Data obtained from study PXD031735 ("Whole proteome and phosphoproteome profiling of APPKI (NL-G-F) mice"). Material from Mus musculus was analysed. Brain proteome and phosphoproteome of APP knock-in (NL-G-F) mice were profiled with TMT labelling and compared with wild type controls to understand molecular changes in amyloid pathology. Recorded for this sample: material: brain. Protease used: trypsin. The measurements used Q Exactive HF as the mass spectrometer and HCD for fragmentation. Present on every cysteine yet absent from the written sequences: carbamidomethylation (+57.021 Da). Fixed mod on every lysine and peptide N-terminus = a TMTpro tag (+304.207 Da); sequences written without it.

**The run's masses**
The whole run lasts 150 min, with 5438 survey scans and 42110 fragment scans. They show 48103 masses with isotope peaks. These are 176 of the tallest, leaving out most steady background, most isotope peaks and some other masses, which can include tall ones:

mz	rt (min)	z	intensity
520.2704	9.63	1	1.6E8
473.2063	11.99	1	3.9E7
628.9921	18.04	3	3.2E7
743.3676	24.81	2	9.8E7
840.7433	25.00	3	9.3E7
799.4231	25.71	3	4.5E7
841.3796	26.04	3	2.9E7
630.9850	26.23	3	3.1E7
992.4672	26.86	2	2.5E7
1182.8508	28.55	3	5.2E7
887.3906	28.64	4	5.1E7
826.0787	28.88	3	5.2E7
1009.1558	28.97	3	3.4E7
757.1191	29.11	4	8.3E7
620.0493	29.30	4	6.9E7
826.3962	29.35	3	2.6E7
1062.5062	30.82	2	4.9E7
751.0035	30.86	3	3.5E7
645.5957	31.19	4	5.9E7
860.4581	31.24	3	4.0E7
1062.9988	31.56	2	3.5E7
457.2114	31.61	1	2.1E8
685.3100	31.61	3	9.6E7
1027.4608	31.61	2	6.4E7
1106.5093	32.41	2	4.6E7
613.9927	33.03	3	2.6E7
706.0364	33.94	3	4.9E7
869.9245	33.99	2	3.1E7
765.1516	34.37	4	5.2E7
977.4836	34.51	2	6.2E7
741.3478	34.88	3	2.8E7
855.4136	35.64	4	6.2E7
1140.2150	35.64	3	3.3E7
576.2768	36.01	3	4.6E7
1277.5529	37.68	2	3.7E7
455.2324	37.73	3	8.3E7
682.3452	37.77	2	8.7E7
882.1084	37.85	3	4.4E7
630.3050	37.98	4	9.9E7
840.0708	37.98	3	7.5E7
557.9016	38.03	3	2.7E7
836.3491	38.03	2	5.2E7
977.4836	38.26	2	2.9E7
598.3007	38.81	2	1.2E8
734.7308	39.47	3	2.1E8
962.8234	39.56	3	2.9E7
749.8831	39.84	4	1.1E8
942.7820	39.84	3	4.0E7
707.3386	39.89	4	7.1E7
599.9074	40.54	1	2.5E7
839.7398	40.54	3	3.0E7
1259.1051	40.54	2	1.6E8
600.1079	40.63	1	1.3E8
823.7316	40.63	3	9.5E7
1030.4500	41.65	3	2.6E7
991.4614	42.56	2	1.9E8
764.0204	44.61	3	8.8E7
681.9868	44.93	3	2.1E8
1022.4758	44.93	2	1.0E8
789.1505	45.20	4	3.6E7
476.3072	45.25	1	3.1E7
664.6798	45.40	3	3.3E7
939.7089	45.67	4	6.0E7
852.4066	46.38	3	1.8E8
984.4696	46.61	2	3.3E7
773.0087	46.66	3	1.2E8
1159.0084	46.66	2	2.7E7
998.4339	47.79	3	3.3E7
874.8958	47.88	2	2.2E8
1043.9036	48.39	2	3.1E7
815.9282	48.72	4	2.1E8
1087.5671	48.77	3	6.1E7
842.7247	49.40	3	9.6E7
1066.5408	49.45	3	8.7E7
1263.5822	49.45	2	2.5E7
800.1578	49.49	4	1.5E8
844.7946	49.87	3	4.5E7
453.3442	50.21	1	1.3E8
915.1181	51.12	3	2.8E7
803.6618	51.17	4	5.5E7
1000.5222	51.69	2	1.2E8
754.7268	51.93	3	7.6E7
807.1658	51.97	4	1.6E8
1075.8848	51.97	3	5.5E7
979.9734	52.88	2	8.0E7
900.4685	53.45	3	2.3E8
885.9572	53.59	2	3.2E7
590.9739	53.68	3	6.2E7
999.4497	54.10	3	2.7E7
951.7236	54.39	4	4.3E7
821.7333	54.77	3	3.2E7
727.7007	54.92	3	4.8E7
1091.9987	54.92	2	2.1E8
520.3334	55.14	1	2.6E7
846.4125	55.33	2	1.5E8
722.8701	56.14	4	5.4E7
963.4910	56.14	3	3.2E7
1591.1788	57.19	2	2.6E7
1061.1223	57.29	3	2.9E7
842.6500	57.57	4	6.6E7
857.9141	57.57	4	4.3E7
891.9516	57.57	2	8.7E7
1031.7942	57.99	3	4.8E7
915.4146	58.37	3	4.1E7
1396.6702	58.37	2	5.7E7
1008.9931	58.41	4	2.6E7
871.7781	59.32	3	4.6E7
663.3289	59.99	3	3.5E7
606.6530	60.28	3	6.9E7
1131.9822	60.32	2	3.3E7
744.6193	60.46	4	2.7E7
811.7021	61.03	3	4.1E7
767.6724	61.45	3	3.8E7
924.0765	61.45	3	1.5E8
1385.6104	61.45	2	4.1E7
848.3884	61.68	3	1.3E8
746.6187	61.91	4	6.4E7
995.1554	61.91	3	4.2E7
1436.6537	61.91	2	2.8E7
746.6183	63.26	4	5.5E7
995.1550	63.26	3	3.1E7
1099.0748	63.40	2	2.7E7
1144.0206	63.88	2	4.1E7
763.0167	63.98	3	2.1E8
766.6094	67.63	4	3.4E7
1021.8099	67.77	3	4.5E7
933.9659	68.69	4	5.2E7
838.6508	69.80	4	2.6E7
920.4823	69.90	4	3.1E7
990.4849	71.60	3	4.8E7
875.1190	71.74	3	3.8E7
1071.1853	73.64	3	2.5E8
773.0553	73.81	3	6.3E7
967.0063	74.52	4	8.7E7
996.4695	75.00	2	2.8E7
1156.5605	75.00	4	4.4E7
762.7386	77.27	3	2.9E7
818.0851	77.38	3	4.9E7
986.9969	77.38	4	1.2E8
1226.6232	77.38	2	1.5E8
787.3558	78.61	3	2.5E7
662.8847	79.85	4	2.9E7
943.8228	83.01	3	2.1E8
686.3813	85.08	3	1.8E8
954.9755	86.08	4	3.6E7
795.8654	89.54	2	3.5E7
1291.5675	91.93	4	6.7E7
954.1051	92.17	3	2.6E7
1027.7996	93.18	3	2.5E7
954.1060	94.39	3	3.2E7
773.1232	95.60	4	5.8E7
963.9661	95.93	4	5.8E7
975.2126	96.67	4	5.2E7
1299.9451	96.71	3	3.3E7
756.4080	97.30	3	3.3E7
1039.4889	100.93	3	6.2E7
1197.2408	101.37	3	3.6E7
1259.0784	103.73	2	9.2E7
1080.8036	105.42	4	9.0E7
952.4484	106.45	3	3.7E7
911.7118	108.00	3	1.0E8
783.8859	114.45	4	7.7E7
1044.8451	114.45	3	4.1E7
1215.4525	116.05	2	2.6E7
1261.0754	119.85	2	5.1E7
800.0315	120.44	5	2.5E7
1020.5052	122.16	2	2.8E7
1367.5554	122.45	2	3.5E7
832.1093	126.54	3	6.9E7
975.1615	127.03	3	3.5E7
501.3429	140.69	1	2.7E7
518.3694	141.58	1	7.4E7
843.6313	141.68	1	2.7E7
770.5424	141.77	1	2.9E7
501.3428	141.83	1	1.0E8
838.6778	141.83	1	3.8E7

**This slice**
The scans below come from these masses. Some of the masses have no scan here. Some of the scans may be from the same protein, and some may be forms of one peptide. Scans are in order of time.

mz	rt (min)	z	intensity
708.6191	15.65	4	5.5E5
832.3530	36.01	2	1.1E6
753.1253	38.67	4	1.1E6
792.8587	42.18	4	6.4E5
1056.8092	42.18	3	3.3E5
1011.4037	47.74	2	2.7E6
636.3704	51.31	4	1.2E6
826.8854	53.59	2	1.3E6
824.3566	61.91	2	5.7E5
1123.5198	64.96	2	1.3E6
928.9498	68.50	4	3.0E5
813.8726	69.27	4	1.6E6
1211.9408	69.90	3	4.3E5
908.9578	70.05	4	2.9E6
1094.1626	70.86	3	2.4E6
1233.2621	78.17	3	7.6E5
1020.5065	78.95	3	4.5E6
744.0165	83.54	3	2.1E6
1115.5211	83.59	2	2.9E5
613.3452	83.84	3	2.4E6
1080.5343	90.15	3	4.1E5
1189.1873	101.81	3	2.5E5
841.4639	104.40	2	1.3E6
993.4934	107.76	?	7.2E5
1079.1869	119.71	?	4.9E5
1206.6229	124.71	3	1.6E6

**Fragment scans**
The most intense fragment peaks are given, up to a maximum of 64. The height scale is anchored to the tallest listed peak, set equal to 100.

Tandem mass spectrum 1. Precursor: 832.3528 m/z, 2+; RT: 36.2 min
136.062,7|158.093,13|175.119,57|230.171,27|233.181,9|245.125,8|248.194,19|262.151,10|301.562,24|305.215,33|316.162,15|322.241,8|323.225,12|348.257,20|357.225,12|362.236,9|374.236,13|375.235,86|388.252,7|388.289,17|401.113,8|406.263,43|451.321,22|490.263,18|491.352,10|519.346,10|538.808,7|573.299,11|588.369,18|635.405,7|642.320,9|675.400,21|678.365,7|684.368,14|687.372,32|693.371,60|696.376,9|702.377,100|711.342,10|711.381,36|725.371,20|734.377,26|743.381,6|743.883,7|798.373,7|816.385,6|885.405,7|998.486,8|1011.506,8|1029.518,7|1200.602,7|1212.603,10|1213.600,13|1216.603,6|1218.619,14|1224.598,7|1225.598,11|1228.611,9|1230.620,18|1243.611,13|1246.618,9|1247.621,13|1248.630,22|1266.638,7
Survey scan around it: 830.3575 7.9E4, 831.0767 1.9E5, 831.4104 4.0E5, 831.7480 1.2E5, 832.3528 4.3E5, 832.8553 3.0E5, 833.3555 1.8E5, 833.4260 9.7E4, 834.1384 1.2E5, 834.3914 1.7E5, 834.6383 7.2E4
Ion assignments: 175.119 -> y1; 262.151 -> y2; 375.235 -> y3; 490.263 -> y4; 406.263 -> b1; 519.346 -> b2; 158.093 -> y1-NH3; 245.125 -> y2-NH3; 357.225 -> y3-H2O; 573.299 -> y5-CH4SO; 588.369 -> b3-H3PO4; 675.400 -> b4-H3PO4; 491.352 -> a2; 305.215 -> cleaved tag
Interpretation: TLS[+79.9663]SS[+79.9663]SM[+15.9949]DLSR - 0.40; TLS[+79.9663]SSS[+79.9663]M[+15.9949]DLSR - 0.35; TLSS[+79.9663]S[+79.9663]SM[+15.9949]DLSR - 0.10; TLSS[+79.9663]SS[+79.9663]M[+15.9949]DLSR - 0.10
Source protein: Kinesin light chain (Klc2, Q91YS4)

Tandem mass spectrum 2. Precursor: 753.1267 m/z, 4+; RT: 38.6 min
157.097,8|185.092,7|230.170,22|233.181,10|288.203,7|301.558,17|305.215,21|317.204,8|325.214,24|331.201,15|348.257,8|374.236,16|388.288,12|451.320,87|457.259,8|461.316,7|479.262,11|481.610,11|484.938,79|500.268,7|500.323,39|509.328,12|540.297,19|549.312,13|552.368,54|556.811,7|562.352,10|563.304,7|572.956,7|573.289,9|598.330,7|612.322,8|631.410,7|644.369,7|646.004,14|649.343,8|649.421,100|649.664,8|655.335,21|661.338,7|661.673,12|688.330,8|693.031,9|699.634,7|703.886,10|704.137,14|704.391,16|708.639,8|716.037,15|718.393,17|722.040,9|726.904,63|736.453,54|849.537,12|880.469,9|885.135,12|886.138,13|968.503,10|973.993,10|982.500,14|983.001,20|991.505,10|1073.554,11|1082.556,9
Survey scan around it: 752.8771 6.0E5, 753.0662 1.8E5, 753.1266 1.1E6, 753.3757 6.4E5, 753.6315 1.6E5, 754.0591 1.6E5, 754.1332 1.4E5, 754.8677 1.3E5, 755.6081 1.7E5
Ion assignments: 451.320 -> y1; 552.368 -> y2; 649.421 -> y3; 325.214 -> y3++; 736.453 -> y4; 849.537 -> y5; 461.316 -> b1; 331.201 -> b3++; 500.268 -> b7++; 556.811 -> b8++; 457.259 -> b10+++; 631.410 -> y3-H2O; 644.369 -> b3-NH3; 982.500 -> b7-NH3; 598.330 -> b9-H2O++; 726.904 -> b11-H3PO4++; 157.097 -> internal-PS-CO; 185.092 -> internal-PS; 305.215 -> cleaved tag
Interpretation: RAEHGSGLTRT[+79.9663]PSS[+79.9663]EEISPTK picked at isotope +1 - 0.30; RAEHGSGLTRT[+79.9663]PS[+79.9663]SEEISPTK picked at isotope +1 - 0.25; RAEHGSGLT[+79.9663]RTPSS[+79.9663]EEISPTK picked at isotope +1 - 0.15; RAEHGSGLT[+79.9663]RTPS[+79.9663]SEEISPTK picked at isotope +1 - 0.15
Source protein: RalA-binding protein 1 (Ralbp1, Q62172)

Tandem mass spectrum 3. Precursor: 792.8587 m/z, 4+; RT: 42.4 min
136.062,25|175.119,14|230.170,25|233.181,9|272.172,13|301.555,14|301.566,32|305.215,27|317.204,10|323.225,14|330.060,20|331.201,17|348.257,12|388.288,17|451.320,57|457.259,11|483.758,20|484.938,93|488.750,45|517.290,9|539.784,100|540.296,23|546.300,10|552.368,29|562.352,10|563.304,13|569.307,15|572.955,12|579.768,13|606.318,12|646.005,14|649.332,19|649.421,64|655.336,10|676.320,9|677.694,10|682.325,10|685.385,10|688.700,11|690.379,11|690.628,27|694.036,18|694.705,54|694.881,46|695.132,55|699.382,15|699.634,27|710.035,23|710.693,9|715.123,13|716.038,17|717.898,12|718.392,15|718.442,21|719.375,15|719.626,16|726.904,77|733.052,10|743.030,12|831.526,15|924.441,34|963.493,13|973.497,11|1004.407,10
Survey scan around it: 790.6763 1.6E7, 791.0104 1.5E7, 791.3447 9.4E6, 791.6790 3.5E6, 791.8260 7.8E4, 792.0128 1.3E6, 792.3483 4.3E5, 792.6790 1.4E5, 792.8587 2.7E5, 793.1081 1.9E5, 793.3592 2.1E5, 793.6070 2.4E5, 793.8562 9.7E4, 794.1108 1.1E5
Ion assignments: 451.320 -> y1; 552.368 -> y2; 649.421 -> y3; 331.201 -> b3++; 685.385 -> b10++; 457.259 -> b10+++; 718.442 -> y4-H3PO4; 831.526 -> y5-H3PO4; 726.904 -> b11-H3PO4++; 305.215 -> cleaved tag
Interpretation: RAEHGSGLTRT[+79.9663]PS[+79.9663]S[+79.9663]EEIS[+79.9663]PTK - 0.85
Source protein: RalA-binding protein 1 (Ralbp1, Q62172)

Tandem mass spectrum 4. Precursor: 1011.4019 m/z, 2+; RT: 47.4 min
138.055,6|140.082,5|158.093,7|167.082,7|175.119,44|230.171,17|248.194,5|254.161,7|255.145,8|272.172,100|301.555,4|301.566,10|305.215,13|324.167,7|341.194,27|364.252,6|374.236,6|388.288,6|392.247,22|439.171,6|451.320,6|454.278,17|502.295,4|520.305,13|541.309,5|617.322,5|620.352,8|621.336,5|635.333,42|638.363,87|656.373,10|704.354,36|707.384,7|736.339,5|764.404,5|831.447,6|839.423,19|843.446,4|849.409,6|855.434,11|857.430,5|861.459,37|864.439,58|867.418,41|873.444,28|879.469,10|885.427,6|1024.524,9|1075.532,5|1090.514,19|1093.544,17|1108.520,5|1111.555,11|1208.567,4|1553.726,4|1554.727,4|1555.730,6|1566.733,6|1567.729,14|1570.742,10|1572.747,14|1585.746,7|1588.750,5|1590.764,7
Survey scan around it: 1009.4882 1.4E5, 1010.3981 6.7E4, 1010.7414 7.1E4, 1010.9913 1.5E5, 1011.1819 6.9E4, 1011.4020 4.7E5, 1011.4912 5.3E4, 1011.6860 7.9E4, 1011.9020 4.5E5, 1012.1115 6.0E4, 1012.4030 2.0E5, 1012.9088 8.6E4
Ion assignments: 175.119 -> y1; 272.172 -> y2; 439.171 -> y3; 736.339 -> y6; 392.247 -> b1; 520.305 -> b2; 635.333 -> b3; 158.093 -> y1-NH3; 254.161 -> y2-H2O; 255.145 -> y2-NH3; 341.194 -> y3-H3PO4; 454.278 -> y4-H3PO4; 541.309 -> y5-H3PO4; 638.363 -> y6-H3PO4; 502.295 -> b2-H2O; 617.322 -> b3-H2O; 704.354 -> b4-H3PO4; 867.418 -> b5-H3PO4; 364.252 -> a1; 305.215 -> cleaved tag
Interpretation: SQDS[+79.9663]YPGS[+79.9663]PSLS[+79.9663]PR - 0.90; SQDS[+79.9663]Y[+79.9663]PGSPSLS[+79.9663]PR - 0.05
Source protein: Ran-binding protein 10 (Ranbp10, Q6VN19)

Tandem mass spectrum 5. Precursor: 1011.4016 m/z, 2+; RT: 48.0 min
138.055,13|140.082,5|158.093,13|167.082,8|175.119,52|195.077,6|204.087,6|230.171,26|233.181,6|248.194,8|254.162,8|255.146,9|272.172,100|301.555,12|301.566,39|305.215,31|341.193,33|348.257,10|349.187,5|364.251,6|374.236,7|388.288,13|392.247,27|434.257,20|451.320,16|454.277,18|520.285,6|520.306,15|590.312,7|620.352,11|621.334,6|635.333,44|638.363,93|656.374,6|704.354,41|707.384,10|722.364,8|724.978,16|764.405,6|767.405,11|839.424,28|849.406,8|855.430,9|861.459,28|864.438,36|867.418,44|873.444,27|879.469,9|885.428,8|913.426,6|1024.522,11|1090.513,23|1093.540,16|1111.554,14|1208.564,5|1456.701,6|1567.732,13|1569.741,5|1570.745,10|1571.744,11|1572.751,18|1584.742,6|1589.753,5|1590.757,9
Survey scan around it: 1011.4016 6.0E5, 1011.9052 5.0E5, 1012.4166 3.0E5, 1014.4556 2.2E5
Same precursor as scan 4. A modification may sit on another residue here, which would move the fragments between the two sites. Recurring here: scan 4's b1, b2, b3, y1 and y2.
Ion assignments: 175.119 -> y1; 272.172 -> y2; 392.247 -> b1; 520.306 -> b2; 635.333 -> b3; 722.364 -> b4; 885.428 -> b5; 158.093 -> y1-NH3; 254.162 -> y2-H2O; 255.146 -> y2-NH3; 341.193 -> y3-H3PO4; 454.277 -> y4-H3PO4; 704.354 -> b4-H2O; 867.418 -> b5-H2O; 364.251 -> a1; 305.215 -> cleaved tag
Interpretation: SQDSYPGS[+79.9663]PS[+79.9663]LS[+79.9663]PR - 0.70; SQDS[+79.9663]YPGS[+79.9663]PSLS[+79.9663]PR - 0.25
Source protein: Ran-binding protein 10 (Ranbp10, Q6VN19)

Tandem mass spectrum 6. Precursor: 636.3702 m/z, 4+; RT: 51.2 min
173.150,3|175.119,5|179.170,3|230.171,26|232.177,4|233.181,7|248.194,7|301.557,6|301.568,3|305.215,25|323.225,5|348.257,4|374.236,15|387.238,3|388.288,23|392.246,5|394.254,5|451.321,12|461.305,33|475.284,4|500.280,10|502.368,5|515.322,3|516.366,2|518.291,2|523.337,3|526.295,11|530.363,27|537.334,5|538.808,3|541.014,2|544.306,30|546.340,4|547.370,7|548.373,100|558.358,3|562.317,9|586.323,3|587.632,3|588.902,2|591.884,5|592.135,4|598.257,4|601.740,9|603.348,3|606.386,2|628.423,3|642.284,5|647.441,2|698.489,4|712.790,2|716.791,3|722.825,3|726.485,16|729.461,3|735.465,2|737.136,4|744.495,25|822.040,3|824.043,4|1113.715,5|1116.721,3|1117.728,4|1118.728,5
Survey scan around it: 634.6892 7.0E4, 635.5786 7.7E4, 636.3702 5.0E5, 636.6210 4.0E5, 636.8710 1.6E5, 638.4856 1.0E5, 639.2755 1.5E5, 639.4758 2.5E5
Ion assignments: 451.321 -> y1; 548.373 -> y2; 647.441 -> y3; 744.495 -> y4; 588.902 -> y5++; 601.740 -> y8+++; 392.246 -> b1; 530.363 -> y2-H2O; 726.485 -> y4-H2O; 475.284 -> b2-H3PO4; 642.284 -> b3-H3PO4; 586.323 -> b5-H3PO4++; 305.215 -> cleaved tag
Interpretation: ST[+79.9663]S[+79.9663]PKPKPVPK - 0.75; S[+79.9663]TS[+79.9663]PKPKPVPK - 0.25
Source protein: E3 ubiquitin-protein ligase MYCBP2 (Mycbp2, Q7TPH6)

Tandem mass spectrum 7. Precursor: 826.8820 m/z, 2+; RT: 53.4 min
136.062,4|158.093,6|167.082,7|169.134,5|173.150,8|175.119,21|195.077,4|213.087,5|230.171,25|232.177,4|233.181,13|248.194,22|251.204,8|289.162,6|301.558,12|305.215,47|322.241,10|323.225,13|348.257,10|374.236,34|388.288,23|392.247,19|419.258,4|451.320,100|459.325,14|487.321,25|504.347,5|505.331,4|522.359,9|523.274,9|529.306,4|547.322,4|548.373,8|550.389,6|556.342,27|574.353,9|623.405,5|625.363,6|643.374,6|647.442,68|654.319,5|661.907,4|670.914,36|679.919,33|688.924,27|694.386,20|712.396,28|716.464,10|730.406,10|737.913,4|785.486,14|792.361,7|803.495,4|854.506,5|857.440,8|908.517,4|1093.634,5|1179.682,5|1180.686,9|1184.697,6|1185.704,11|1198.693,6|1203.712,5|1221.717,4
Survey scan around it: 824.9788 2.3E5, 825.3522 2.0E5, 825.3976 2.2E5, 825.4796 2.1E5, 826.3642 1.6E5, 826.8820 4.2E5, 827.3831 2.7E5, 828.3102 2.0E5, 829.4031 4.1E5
Ion assignments: 451.320 -> y1; 550.389 -> y2; 647.442 -> y3; 392.247 -> b1; 505.331 -> b2; 716.464 -> y4-H3PO4; 487.321 -> b2-H2O; 574.353 -> b3-H3PO4; 654.319 -> b3-H2O; 305.215 -> cleaved tag
Interpretation: SLS[+79.9663]S[+79.9663]S[+79.9663]PVK - 0.80; S[+79.9663]LS[+79.9663]SS[+79.9663]PVK - 0.15
Source protein: Cdc42 effector protein 4 (Cdc42ep4, Q9JM96)

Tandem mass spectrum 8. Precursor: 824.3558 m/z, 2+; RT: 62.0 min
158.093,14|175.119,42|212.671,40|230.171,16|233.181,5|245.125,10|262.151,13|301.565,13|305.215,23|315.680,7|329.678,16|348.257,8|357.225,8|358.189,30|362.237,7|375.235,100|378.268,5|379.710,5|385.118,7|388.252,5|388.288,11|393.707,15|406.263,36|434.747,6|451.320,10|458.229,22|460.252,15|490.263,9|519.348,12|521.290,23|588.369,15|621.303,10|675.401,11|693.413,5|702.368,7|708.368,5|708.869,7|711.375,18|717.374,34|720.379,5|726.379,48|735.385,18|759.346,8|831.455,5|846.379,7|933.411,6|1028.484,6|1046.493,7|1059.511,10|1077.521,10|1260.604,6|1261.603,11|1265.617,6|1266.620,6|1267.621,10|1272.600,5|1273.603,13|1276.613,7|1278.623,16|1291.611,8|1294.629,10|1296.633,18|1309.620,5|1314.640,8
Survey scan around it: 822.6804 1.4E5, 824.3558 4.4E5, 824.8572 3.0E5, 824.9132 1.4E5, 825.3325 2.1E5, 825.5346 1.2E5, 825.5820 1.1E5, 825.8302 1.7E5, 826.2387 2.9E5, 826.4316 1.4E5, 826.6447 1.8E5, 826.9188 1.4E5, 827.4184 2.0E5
Ion assignments: 175.119 -> y1; 262.151 -> y2; 375.235 -> y3; 490.263 -> y4; 621.303 -> y5; 406.263 -> b1; 519.348 -> b2; 693.413 -> b4; 158.093 -> y1-NH3; 245.125 -> y2-NH3; 357.225 -> y3-H2O; 588.369 -> b3-H2O; 675.401 -> b4-H2O; 378.268 -> a1; 305.215 -> cleaved tag
Interpretation: TLSSS[+79.9663]S[+79.9663]MDLSR - 0.40; TLS[+79.9663]SS[+79.9663]SMDLSR - 0.20; TLS[+79.9663]SSS[+79.9663]MDLSR - 0.20; TLSS[+79.9663]S[+79.9663]SMDLSR - 0.05
Source protein: Kinesin light chain (Klc2, Q91YS4)

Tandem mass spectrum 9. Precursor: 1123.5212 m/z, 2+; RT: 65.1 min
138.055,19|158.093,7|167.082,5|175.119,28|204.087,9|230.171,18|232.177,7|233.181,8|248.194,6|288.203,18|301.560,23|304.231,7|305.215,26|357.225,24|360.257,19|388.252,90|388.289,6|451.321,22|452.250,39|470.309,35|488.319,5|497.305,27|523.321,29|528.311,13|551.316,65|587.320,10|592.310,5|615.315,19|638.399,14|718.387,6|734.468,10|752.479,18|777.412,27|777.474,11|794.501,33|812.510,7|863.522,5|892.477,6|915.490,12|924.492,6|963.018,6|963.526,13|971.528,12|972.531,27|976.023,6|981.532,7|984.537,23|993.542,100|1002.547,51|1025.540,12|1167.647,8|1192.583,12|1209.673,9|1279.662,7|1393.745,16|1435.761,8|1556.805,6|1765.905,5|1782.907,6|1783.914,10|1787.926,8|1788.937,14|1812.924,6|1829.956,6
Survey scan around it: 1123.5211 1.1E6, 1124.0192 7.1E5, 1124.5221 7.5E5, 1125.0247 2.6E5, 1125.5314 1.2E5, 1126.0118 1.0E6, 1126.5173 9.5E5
Ion assignments: 175.119 -> y1; 288.203 -> y2; 892.477 -> y7; 452.250 -> b1; 615.315 -> b2; 158.093 -> y1-NH3; 357.225 -> y3-H3PO4; 470.309 -> y4-H3PO4; 777.412 -> y6-H2O; 794.501 -> y7-H3PO4; 551.316 -> b2-CH4SO; 587.320 -> a2; 305.215 -> cleaved tag
Interpretation: M[+15.9949]YPESTTGS[+79.9663]PARLS[+79.9663]LR - 0.60; M[+15.9949]YPES[+79.9663]TTGSPARLS[+79.9663]LR - 0.10
Source protein: Voltage-gated potassium channel subunit beta-2 (Kcnab2, P62482), if the peptide is right

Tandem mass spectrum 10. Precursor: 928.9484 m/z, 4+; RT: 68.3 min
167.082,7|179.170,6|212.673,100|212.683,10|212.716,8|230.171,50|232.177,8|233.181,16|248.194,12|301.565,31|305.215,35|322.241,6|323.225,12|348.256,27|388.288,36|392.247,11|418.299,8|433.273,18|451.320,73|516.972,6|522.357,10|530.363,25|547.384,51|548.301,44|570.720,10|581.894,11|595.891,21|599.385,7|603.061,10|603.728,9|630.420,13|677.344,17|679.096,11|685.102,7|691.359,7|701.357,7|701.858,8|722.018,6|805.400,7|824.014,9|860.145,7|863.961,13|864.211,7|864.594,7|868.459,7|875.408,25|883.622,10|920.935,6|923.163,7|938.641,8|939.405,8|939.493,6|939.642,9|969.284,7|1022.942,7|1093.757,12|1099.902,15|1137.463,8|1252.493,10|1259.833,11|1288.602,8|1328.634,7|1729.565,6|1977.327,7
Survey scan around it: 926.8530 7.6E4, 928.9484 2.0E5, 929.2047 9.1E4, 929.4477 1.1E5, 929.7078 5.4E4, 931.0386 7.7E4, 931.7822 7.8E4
Ion assignments: 451.320 -> y1; 883.622 -> y2; 1093.757 -> y4; 547.384 -> y4++; 433.273 -> b1; 548.301 -> b2; 677.344 -> b3; 939.405 -> b5; 581.894 -> y5-H3PO4++; 1259.833 -> y6-H3PO4; 630.420 -> y6-H3PO4++; 875.408 -> b5-CH4SO; 1137.463 -> b7-H3PO4; 1252.493 -> b8-H3PO4; 305.215 -> cleaved tag
Interpretation: QDEM[+15.9949]DES[+79.9663]DDDLDDKPS[+79.9663]PIKK - 0.99
Source protein: Arf-GAP with SH3 domain, ANK repeat and PH domain-containing protein 1 (Asap1, Q9QWY8)

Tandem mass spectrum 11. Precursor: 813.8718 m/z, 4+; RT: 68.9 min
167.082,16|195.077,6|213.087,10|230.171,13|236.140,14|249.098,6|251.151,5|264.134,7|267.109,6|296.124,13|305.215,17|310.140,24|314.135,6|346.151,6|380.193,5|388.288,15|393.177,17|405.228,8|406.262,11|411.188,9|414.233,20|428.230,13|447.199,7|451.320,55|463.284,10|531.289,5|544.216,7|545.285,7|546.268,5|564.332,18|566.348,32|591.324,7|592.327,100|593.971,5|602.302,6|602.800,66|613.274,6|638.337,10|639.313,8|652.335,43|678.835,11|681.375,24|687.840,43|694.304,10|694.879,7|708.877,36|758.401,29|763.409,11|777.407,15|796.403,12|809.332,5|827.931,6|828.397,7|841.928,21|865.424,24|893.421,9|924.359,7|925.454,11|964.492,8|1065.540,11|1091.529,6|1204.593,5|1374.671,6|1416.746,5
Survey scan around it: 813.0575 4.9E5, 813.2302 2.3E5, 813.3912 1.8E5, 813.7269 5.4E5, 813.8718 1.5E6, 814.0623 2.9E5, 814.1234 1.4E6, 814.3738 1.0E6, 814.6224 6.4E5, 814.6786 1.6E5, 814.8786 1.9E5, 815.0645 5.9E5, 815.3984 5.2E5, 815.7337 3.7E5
Ion assignments: 451.320 -> y1; 566.348 -> y2; 681.375 -> y3; 796.403 -> y4; 406.262 -> b1; 463.284 -> b2; 592.327 -> b3; 865.424 -> y5-H3PO4; 964.492 -> y6-H3PO4; 1065.540 -> y7-H3PO4; 639.313 -> y9-H3PO4++; 1374.671 -> y10-H3PO4; 687.840 -> y10-H3PO4++; 758.401 -> b5-H3PO4; 545.285 -> b8-H3PO4++; 1204.593 -> b9-H3PO4; 602.800 -> b9-H3PO4++; 652.335 -> b10-H3PO4++; 1416.746 -> b11-H3PO4; 708.877 -> b11-H3PO4++; 777.407 -> b12-H3PO4++; 841.928 -> b13-H3PO4++; 564.332 -> a3; 213.087 -> internal-PD; 249.098 -> internal-HE-H2O; 251.151 -> internal-LH; 267.109 -> internal-HE; 296.124 -> internal-PDT-H2O; 310.140 -> internal-PPD; 314.135 -> internal-PDT; 380.193 -> internal-LHE; 411.188 -> internal-PPDT; 447.199 -> internal-PPHD; 546.268 -> internal-PPHDV; 305.215 -> cleaved tag
Interpretation: TGEPS[+79.9663]PPHDVLHEPPDTVS[+79.9663]DDDK - 0.98
Source protein: RalA-binding protein 1 (Ralbp1, Q62172)

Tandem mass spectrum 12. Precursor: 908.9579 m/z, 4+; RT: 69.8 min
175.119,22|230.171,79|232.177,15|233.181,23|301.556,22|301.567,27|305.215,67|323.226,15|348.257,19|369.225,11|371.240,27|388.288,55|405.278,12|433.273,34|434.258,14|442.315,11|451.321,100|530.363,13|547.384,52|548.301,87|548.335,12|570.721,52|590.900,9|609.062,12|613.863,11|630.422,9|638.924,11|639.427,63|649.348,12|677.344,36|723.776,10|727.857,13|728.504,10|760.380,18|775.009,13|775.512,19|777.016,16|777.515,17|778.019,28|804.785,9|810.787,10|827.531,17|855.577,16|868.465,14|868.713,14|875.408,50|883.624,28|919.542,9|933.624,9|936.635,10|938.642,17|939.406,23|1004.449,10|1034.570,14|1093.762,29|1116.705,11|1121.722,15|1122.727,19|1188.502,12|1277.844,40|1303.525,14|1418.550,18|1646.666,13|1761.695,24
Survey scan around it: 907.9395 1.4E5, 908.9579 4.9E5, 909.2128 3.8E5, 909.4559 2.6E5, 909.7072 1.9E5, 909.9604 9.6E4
Against scan 10, this peptide measures about 79.96 Da lighter. The peaks in common include scan 10's b1, b2, b3, b5, y1, y2, y4 and y4++.
Ion assignments: 451.321 -> y1; 883.624 -> y2; 442.315 -> y2++; 1093.762 -> y4; 547.384 -> y4++; 590.900 -> y5++; 1277.844 -> y6; 639.427 -> y6++; 855.577 -> y7++; 570.721 -> y7+++; 609.062 -> y8+++; 433.273 -> b1; 548.301 -> b2; 677.344 -> b3; 939.406 -> b5; 630.422 -> y6-H2O++; 760.380 -> b4-CH4SO; 875.408 -> b5-CH4SO; 1004.449 -> b6-CH4SO; 405.278 -> a1; 649.348 -> a3; 530.363 -> internal-KP; 548.335 -> internal-DK; 827.531 -> internal-PSPIK; 305.215 -> cleaved tag
Interpretation: QDEM[+15.9949]DES[+79.9663]DDDLDDKPSPIKK - 0.99
Source protein: Arf-GAP with SH3 domain, ANK repeat and PH domain-containing protein 1 (Asap1, Q9QWY8)

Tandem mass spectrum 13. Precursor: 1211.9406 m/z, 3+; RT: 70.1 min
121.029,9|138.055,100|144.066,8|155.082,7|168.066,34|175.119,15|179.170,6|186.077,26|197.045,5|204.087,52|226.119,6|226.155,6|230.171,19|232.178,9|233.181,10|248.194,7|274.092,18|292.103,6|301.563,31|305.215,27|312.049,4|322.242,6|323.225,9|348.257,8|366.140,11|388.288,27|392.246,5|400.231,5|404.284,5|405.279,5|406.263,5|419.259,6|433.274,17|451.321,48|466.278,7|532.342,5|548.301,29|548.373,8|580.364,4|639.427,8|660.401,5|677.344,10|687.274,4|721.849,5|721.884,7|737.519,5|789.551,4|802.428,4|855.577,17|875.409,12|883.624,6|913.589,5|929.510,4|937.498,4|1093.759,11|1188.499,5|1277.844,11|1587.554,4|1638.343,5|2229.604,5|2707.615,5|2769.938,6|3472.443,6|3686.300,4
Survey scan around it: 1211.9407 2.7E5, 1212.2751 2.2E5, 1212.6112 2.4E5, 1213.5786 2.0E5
Ion assignments: 451.321 -> y1; 883.624 -> y2; 1093.759 -> y4; 1277.844 -> y6; 639.427 -> y6++; 855.577 -> y7++; 433.274 -> b1; 548.301 -> b2; 677.344 -> b3; 875.409 -> b5-CH4SO; 405.279 -> a1; 305.215 -> cleaved tag
Interpretation: QDEM[+15.9949]DES[+79.9663]DDDLDDKPSPIKK picked at isotope +1 - 0.90
Source protein: Arf-GAP with SH3 domain, ANK repeat and PH domain-containing protein 1 (Asap1, Q9QWY8)

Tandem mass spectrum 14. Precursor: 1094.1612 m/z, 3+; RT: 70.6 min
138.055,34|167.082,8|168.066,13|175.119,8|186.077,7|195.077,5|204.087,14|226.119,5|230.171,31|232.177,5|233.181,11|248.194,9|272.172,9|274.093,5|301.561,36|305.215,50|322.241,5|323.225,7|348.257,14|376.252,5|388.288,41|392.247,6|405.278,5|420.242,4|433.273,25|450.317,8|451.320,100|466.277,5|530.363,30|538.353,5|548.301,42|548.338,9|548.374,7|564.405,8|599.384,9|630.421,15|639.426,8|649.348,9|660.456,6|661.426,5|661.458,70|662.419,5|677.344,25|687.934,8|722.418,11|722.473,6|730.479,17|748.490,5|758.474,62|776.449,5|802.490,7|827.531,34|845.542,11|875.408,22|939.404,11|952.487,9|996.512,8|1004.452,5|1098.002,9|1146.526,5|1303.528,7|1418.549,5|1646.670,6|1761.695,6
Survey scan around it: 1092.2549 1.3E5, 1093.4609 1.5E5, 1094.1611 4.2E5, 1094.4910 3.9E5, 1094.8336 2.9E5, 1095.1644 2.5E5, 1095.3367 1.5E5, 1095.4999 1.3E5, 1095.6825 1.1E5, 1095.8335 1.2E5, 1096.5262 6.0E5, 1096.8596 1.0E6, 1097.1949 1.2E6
Compared with scan 12, this peptide measures about 352.34 Da lighter. The peaks in common include that scan's b1, b2, b3, b5 and y1.
Ion assignments: 451.320 -> y1; 564.405 -> y2; 661.458 -> y3; 433.273 -> b1; 548.301 -> b2; 677.344 -> b3; 939.404 -> b5; 730.479 -> y4-H3PO4; 827.531 -> y5-H3PO4; 630.421 -> y6-H3PO4++; 687.934 -> y7-H3PO4++; 875.408 -> b5-CH4SO; 1004.452 -> b6-CH4SO; 405.278 -> a1; 649.348 -> a3; 776.449 -> internal-LDDK; 305.215 -> cleaved tag
Interpretation: QDEM[+15.9949]DES[+79.9663]DDDLDDKPS[+79.9663]PIK - 0.99
Source protein: Arf-GAP with SH3 domain, ANK repeat and PH domain-containing protein 1 (Asap1, Q9QWY8)

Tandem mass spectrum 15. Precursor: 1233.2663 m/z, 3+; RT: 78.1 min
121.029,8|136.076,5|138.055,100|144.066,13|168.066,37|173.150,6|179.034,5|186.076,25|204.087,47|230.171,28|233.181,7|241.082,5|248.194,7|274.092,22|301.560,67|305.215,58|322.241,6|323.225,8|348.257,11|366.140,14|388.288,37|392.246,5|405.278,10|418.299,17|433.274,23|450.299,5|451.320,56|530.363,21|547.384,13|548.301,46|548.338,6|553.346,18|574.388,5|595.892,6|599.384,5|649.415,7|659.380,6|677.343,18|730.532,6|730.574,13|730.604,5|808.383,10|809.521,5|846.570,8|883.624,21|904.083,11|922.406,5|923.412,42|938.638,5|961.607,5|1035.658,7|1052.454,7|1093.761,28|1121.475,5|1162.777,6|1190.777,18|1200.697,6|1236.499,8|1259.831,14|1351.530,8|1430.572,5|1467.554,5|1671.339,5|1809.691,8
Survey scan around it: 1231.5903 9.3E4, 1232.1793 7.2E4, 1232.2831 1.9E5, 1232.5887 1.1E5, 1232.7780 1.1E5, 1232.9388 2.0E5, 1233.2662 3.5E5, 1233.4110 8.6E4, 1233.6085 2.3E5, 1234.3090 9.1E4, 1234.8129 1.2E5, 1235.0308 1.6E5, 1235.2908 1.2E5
Ion assignments: 451.320 -> y1; 883.624 -> y2; 1093.761 -> y4; 547.384 -> y4++; 433.274 -> b1; 548.301 -> b2; 677.343 -> b3; 808.383 -> b4; 923.412 -> b5; 1052.454 -> b6; 1162.777 -> y5-H3PO4; 1259.831 -> y6-H3PO4; 846.570 -> y7-H3PO4++; 904.083 -> y8-H3PO4++; 961.607 -> y9-H3PO4++; 1121.475 -> b7-H3PO4; 1236.499 -> b8-H3PO4; 1351.530 -> b9-H3PO4; 1809.691 -> b13-H3PO4; 405.278 -> a1; 305.215 -> cleaved tag
Interpretation: QDEMDES[+79.9663]DDDLDDKPS[+79.9663]PIKK picked at isotope +1 - 0.99
Source protein: Arf-GAP with SH3 domain, ANK repeat and PH domain-containing protein 1 (Asap1, Q9QWY8)

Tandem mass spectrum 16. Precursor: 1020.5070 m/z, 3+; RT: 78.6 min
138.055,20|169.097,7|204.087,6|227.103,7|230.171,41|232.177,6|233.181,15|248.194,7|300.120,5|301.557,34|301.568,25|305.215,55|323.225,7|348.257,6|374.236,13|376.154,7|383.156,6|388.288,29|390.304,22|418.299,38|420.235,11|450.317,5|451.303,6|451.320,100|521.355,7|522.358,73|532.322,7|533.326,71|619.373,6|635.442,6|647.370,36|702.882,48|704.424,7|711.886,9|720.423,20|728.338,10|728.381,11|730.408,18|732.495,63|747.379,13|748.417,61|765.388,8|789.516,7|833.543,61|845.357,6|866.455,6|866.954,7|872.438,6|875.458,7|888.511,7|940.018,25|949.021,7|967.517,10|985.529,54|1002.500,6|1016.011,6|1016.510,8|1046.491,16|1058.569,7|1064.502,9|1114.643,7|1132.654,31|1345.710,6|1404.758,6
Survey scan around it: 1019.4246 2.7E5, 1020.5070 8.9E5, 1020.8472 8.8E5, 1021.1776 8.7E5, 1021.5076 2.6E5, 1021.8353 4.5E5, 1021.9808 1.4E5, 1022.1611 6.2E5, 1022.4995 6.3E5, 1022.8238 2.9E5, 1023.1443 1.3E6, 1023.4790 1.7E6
Ion assignments: 451.320 -> y1; 522.358 -> y2; 635.442 -> y3; 732.495 -> y4; 833.543 -> y5; 1132.654 -> y8; 418.299 -> b1; 533.326 -> b2; 647.370 -> b3; 748.417 -> b4; 1114.643 -> y8-H2O; 940.018 -> y15-H3PO4++; 730.408 -> b4-H2O; 985.529 -> b7-H3PO4; 711.886 -> b11-H3PO4++; 390.304 -> a1; 619.373 -> a3; 720.423 -> a4; 169.097 -> internal-PA; 227.103 -> internal-EP; 300.120 -> internal-PSD; 305.215 -> cleaved tag
Interpretation: LDNTPAS[+79.9663]PPRSPT[+79.9663]EPSDTPIAK - 0.65; LDNTPAS[+79.9663]PPRSPTEPS[+79.9663]DTPIAK - 0.30
Source protein: Transforming acidic coiled-coil-containing protein 2 (Tacc2, Q9JJG0)

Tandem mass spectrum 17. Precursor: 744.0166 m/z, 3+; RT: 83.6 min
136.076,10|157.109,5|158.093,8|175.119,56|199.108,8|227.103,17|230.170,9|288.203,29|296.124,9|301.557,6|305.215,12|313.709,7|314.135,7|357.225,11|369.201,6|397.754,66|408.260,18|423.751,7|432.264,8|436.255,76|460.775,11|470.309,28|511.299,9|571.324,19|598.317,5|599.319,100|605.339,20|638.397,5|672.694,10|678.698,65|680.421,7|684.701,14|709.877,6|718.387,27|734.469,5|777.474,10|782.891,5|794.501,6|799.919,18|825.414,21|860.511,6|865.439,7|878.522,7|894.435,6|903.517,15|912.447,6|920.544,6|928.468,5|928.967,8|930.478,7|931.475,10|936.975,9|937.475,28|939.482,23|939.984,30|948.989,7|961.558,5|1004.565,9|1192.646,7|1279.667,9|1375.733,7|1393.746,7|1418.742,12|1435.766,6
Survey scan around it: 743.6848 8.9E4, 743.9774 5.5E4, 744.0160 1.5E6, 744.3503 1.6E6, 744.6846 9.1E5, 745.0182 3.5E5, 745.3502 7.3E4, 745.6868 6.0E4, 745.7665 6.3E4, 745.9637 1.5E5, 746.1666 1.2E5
Ion assignments: 175.119 -> y1; 288.203 -> y2; 436.255 -> b1; 599.319 -> b2; 825.414 -> b4; 912.447 -> b5; 157.109 -> y1-H2O; 158.093 -> y1-NH3; 357.225 -> y3-H3PO4; 470.309 -> y4-H3PO4; 313.709 -> y5-H3PO4++; 794.501 -> y7-H3PO4; 397.754 -> y7-H3PO4++; 894.435 -> b5-H2O; 782.891 -> b12-H3PO4++; 408.260 -> a1; 571.324 -> a2; 199.108 -> internal-PE-CO; 227.103 -> internal-PE; 296.124 -> internal-PES-H2O; 314.135 -> internal-PES; 136.076 -> imm Y; 305.215 -> cleaved tag
Interpretation: MYPESTTGS[+79.9663]PARLS[+79.9663]LR - 0.85; MYPESTT[+79.9663]GSPARLS[+79.9663]LR - 0.10; MYPEST[+79.9663]TGSPARLS[+79.9663]LR - 0.05
Source protein: Voltage-gated potassium channel subunit beta-2 (Kcnab2, P62482)

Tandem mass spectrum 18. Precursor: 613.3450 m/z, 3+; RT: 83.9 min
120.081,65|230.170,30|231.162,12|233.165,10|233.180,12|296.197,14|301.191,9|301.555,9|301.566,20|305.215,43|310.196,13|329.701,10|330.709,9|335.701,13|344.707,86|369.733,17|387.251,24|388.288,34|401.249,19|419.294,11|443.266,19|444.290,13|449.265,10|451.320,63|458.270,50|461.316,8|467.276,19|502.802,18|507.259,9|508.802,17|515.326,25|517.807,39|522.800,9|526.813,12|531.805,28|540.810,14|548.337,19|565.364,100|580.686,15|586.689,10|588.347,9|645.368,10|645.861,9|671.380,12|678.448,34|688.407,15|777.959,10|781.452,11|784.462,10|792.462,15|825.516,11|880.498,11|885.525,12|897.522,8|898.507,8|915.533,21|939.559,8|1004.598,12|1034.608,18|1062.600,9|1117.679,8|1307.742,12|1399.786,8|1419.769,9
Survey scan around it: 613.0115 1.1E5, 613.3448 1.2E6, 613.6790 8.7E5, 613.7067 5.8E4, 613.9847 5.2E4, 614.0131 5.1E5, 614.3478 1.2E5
Ion assignments: 451.320 -> y1; 565.364 -> y2; 678.448 -> y3; 825.516 -> y4; 939.559 -> y5; 461.316 -> b1; 231.162 -> b1++; 310.196 -> b3++; 507.259 -> b6++; 548.337 -> y2-NH3; 515.326 -> b2-NH3; 301.191 -> b3-H2O++; 688.407 -> b4-H3PO4; 344.707 -> b4-H3PO4++; 401.249 -> b5-H3PO4++; 915.533 -> b6-H3PO4; 458.270 -> b6-H3PO4++; 1062.600 -> b7-H3PO4; 531.805 -> b7-H3PO4++; 588.347 -> b8-H3PO4++; 645.368 -> b9-H3PO4++; 580.686 -> prec-H3PO4+++; 120.081 -> imm F; 305.215 -> cleaved tag
Interpretation: RASS[+79.9663]LNFLNK - 0.70; RAS[+79.9663]SLNFLNK - 0.25
Source protein: Kinesin light chain (Klc2, Q91YS4)

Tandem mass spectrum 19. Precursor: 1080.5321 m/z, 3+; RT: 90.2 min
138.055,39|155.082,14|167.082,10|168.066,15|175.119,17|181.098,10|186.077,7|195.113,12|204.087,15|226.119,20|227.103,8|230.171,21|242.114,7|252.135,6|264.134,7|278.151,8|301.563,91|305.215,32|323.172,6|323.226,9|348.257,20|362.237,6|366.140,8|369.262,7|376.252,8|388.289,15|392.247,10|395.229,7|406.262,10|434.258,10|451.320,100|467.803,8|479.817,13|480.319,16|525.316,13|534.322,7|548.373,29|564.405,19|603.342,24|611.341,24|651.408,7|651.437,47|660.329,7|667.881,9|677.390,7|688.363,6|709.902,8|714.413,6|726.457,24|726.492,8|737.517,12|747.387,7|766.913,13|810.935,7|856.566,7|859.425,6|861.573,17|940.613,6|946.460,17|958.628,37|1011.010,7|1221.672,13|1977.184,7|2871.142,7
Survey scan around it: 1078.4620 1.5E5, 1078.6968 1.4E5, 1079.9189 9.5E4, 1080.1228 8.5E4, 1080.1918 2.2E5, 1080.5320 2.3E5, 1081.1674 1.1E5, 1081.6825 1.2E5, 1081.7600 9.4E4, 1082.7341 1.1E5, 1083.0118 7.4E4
Ion assignments: none
Interpretation: no reliable match

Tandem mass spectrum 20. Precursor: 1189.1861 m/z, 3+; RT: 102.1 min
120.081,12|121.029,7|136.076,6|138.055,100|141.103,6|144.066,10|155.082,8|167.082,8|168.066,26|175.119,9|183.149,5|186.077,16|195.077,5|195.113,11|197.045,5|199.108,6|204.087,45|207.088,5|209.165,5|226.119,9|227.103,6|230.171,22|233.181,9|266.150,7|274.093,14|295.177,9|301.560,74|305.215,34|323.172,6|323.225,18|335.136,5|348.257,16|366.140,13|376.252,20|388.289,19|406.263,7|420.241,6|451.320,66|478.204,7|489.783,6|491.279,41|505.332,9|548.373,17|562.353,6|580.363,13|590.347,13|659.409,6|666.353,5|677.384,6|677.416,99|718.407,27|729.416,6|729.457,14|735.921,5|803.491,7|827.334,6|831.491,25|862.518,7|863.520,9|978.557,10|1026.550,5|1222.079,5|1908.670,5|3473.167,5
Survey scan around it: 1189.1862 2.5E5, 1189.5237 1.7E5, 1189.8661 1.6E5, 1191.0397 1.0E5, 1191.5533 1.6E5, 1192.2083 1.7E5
Ion assignments: 451.320 -> y1; 580.363 -> y2; 677.416 -> y3; 1026.550 -> y6; 376.252 -> b1; 491.279 -> b2; 590.347 -> b3; 718.407 -> b4; 831.491 -> b5; 978.557 -> b6; 659.409 -> y3-H2O; 348.257 -> a1; 562.353 -> a3; 803.491 -> a5; 120.081 -> imm F; 136.076 -> imm Y; 305.215 -> cleaved tag
Interpretation: ADVQLFM[+15.9949]ADDAYS[+79.9663]HHS[+79.9663]GVDYADPEK - 0.40; ADVQLFM[+15.9949]ADDAY[+79.9663]SHHS[+79.9663]GVDYADPEK - 0.25; ADVQLFM[+15.9949]ADDAY[+79.9663]S[+79.9663]HHSGVDYADPEK - 0.20
Source protein: Caveolin-2 (Cav2, Q9WVC3)

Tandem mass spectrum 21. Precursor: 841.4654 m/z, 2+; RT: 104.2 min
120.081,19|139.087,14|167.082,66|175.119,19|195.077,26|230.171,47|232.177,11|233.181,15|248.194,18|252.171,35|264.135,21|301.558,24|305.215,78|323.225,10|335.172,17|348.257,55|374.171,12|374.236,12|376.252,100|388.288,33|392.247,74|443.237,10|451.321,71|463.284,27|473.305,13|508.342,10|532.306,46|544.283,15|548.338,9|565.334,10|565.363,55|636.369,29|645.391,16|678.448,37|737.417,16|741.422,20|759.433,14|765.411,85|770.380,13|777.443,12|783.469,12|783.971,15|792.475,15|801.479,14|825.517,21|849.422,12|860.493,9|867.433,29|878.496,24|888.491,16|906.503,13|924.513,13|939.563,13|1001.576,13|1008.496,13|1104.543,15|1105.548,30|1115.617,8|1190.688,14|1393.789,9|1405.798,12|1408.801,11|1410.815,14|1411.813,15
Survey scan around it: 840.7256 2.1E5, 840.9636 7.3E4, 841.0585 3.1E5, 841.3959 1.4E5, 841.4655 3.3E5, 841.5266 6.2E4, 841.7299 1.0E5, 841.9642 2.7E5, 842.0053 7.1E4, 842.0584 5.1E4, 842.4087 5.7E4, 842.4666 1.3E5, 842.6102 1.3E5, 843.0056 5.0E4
Ion assignments: 451.321 -> y1; 565.363 -> y2; 678.448 -> y3; 825.517 -> y4; 939.563 -> y5; 376.252 -> b1; 463.284 -> b2; 548.338 -> y2-NH3; 532.306 -> b3-H3PO4; 645.391 -> b4-H3PO4; 759.433 -> b5-H3PO4; 906.503 -> b6-H3PO4; 348.257 -> a1; 792.475 -> prec-H3PO4++; 120.081 -> imm F; 305.215 -> cleaved tag
Interpretation: ASS[+79.9663]LNFLNK - 0.99
Source protein: Kinesin light chain (Klc2, Q91YS4)

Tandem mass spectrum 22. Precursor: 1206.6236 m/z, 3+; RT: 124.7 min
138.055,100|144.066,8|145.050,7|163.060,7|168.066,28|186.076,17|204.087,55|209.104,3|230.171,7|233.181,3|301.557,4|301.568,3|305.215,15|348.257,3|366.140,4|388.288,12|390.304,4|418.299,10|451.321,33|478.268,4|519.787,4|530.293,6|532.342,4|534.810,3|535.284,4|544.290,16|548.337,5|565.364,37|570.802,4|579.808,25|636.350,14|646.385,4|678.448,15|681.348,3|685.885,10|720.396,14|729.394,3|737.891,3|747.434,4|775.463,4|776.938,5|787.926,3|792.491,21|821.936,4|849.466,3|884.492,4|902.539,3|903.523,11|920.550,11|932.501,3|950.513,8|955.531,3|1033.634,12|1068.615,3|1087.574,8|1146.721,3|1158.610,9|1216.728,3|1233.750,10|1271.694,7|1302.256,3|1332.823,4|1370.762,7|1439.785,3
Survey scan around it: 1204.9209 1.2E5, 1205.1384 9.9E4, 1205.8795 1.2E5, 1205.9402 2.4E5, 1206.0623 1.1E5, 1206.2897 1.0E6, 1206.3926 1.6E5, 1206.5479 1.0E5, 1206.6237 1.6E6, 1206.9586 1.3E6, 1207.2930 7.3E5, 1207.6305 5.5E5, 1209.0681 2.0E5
Ion assignments: none
Interpretation: unidentified

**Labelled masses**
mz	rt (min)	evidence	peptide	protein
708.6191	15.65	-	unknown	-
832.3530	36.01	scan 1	TLS[+79.9663]SS[+79.9663]SM[+15.9949]DLSR (site uncertain)	Klc2
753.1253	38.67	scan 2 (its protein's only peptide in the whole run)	RAEHGSGLTRT[+79.9663]PSS[+79.9663]EEISPTK picked at isotope +1 (site uncertain)	Ralbp1 (rests on one peptide)
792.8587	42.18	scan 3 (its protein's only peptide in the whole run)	RAEHGSGLTRT[+79.9663]PS[+79.9663]S[+79.9663]EEIS[+79.9663]PTK	Ralbp1 (rests on one peptide)
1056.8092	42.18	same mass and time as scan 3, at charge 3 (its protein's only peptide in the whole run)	RAEHGSGLTRT[+79.9663]PS[+79.9663]S[+79.9663]EEIS[+79.9663]PTK	Ralbp1 (rests on one peptide)
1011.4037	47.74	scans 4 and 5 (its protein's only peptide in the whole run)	SQDS[+79.9663]YPGS[+79.9663]PSLS[+79.9663]PR (site uncertain)	Ranbp10 (rests on one peptide)
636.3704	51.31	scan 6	ST[+79.9663]S[+79.9663]PKPKPVPK (site uncertain)	Mycbp2
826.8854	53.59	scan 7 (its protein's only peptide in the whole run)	SLS[+79.9663]S[+79.9663]S[+79.9663]PVK (site uncertain)	Cdc42ep4 (rests on one peptide)
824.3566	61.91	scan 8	TLSSS[+79.9663]S[+79.9663]MDLSR (site uncertain)	Klc2
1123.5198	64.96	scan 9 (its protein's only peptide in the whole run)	M[+15.9949]YPESTTGS[+79.9663]PARLS[+79.9663]LR (uncertain)	Kcnab2, if the peptide is right (rests on one peptide)
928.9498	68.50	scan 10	QDEM[+15.9949]DES[+79.9663]DDDLDDKPS[+79.9663]PIKK	Asap1
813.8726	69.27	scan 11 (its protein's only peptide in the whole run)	TGEPS[+79.9663]PPHDVLHEPPDTVS[+79.9663]DDDK	Ralbp1 (rests on one peptide)
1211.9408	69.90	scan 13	QDEM[+15.9949]DES[+79.9663]DDDLDDKPSPIKK picked at isotope +1	Asap1
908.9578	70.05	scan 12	QDEM[+15.9949]DES[+79.9663]DDDLDDKPSPIKK	Asap1
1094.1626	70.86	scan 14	QDEM[+15.9949]DES[+79.9663]DDDLDDKPS[+79.9663]PIK	Asap1
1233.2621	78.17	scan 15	QDEMDES[+79.9663]DDDLDDKPS[+79.9663]PIKK picked at isotope +1	Asap1
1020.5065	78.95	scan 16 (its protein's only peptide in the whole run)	LDNTPAS[+79.9663]PPRSPT[+79.9663]EPSDTPIAK (site uncertain)	Tacc2 (rests on one peptide)
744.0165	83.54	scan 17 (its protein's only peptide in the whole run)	MYPESTTGS[+79.9663]PARLS[+79.9663]LR (site uncertain)	Kcnab2 (rests on one peptide)
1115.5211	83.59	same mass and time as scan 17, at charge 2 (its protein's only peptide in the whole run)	MYPESTTGS[+79.9663]PARLS[+79.9663]LR (site uncertain)	Kcnab2 (rests on one peptide)
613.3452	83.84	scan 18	RASS[+79.9663]LNFLNK (site uncertain)	Klc2
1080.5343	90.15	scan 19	unknown	-
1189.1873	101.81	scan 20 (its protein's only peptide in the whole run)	ADVQLFM[+15.9949]ADDAYS[+79.9663]HHS[+79.9663]GVDYADPEK (site uncertain)	Cav2 (rests on one peptide)
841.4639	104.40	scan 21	ASS[+79.9663]LNFLNK	Klc2
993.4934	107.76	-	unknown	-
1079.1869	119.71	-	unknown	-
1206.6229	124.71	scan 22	unknown	-

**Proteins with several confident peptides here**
- Scans 1, 8, 18 and 21: 3 peptides of Kinesin light chain (Klc2, Q91YS4). These scans cover residues 576-585 and 603-613 of its 619 residues.
- Scans 2, 3 and 11: 2 peptides of RalA-binding protein 1 (Ralbp1, Q62172). These scans cover residues 17-37 and 44-66 of its 648 residues.
- Scans 10, 12, 13, 14 and 15: 2 peptides of Arf-GAP with SH3 domain, ANK repeat and PH domain-containing protein 1 (Asap1, Q9QWY8). These scans cover residues 726-745 of its 1147 residues.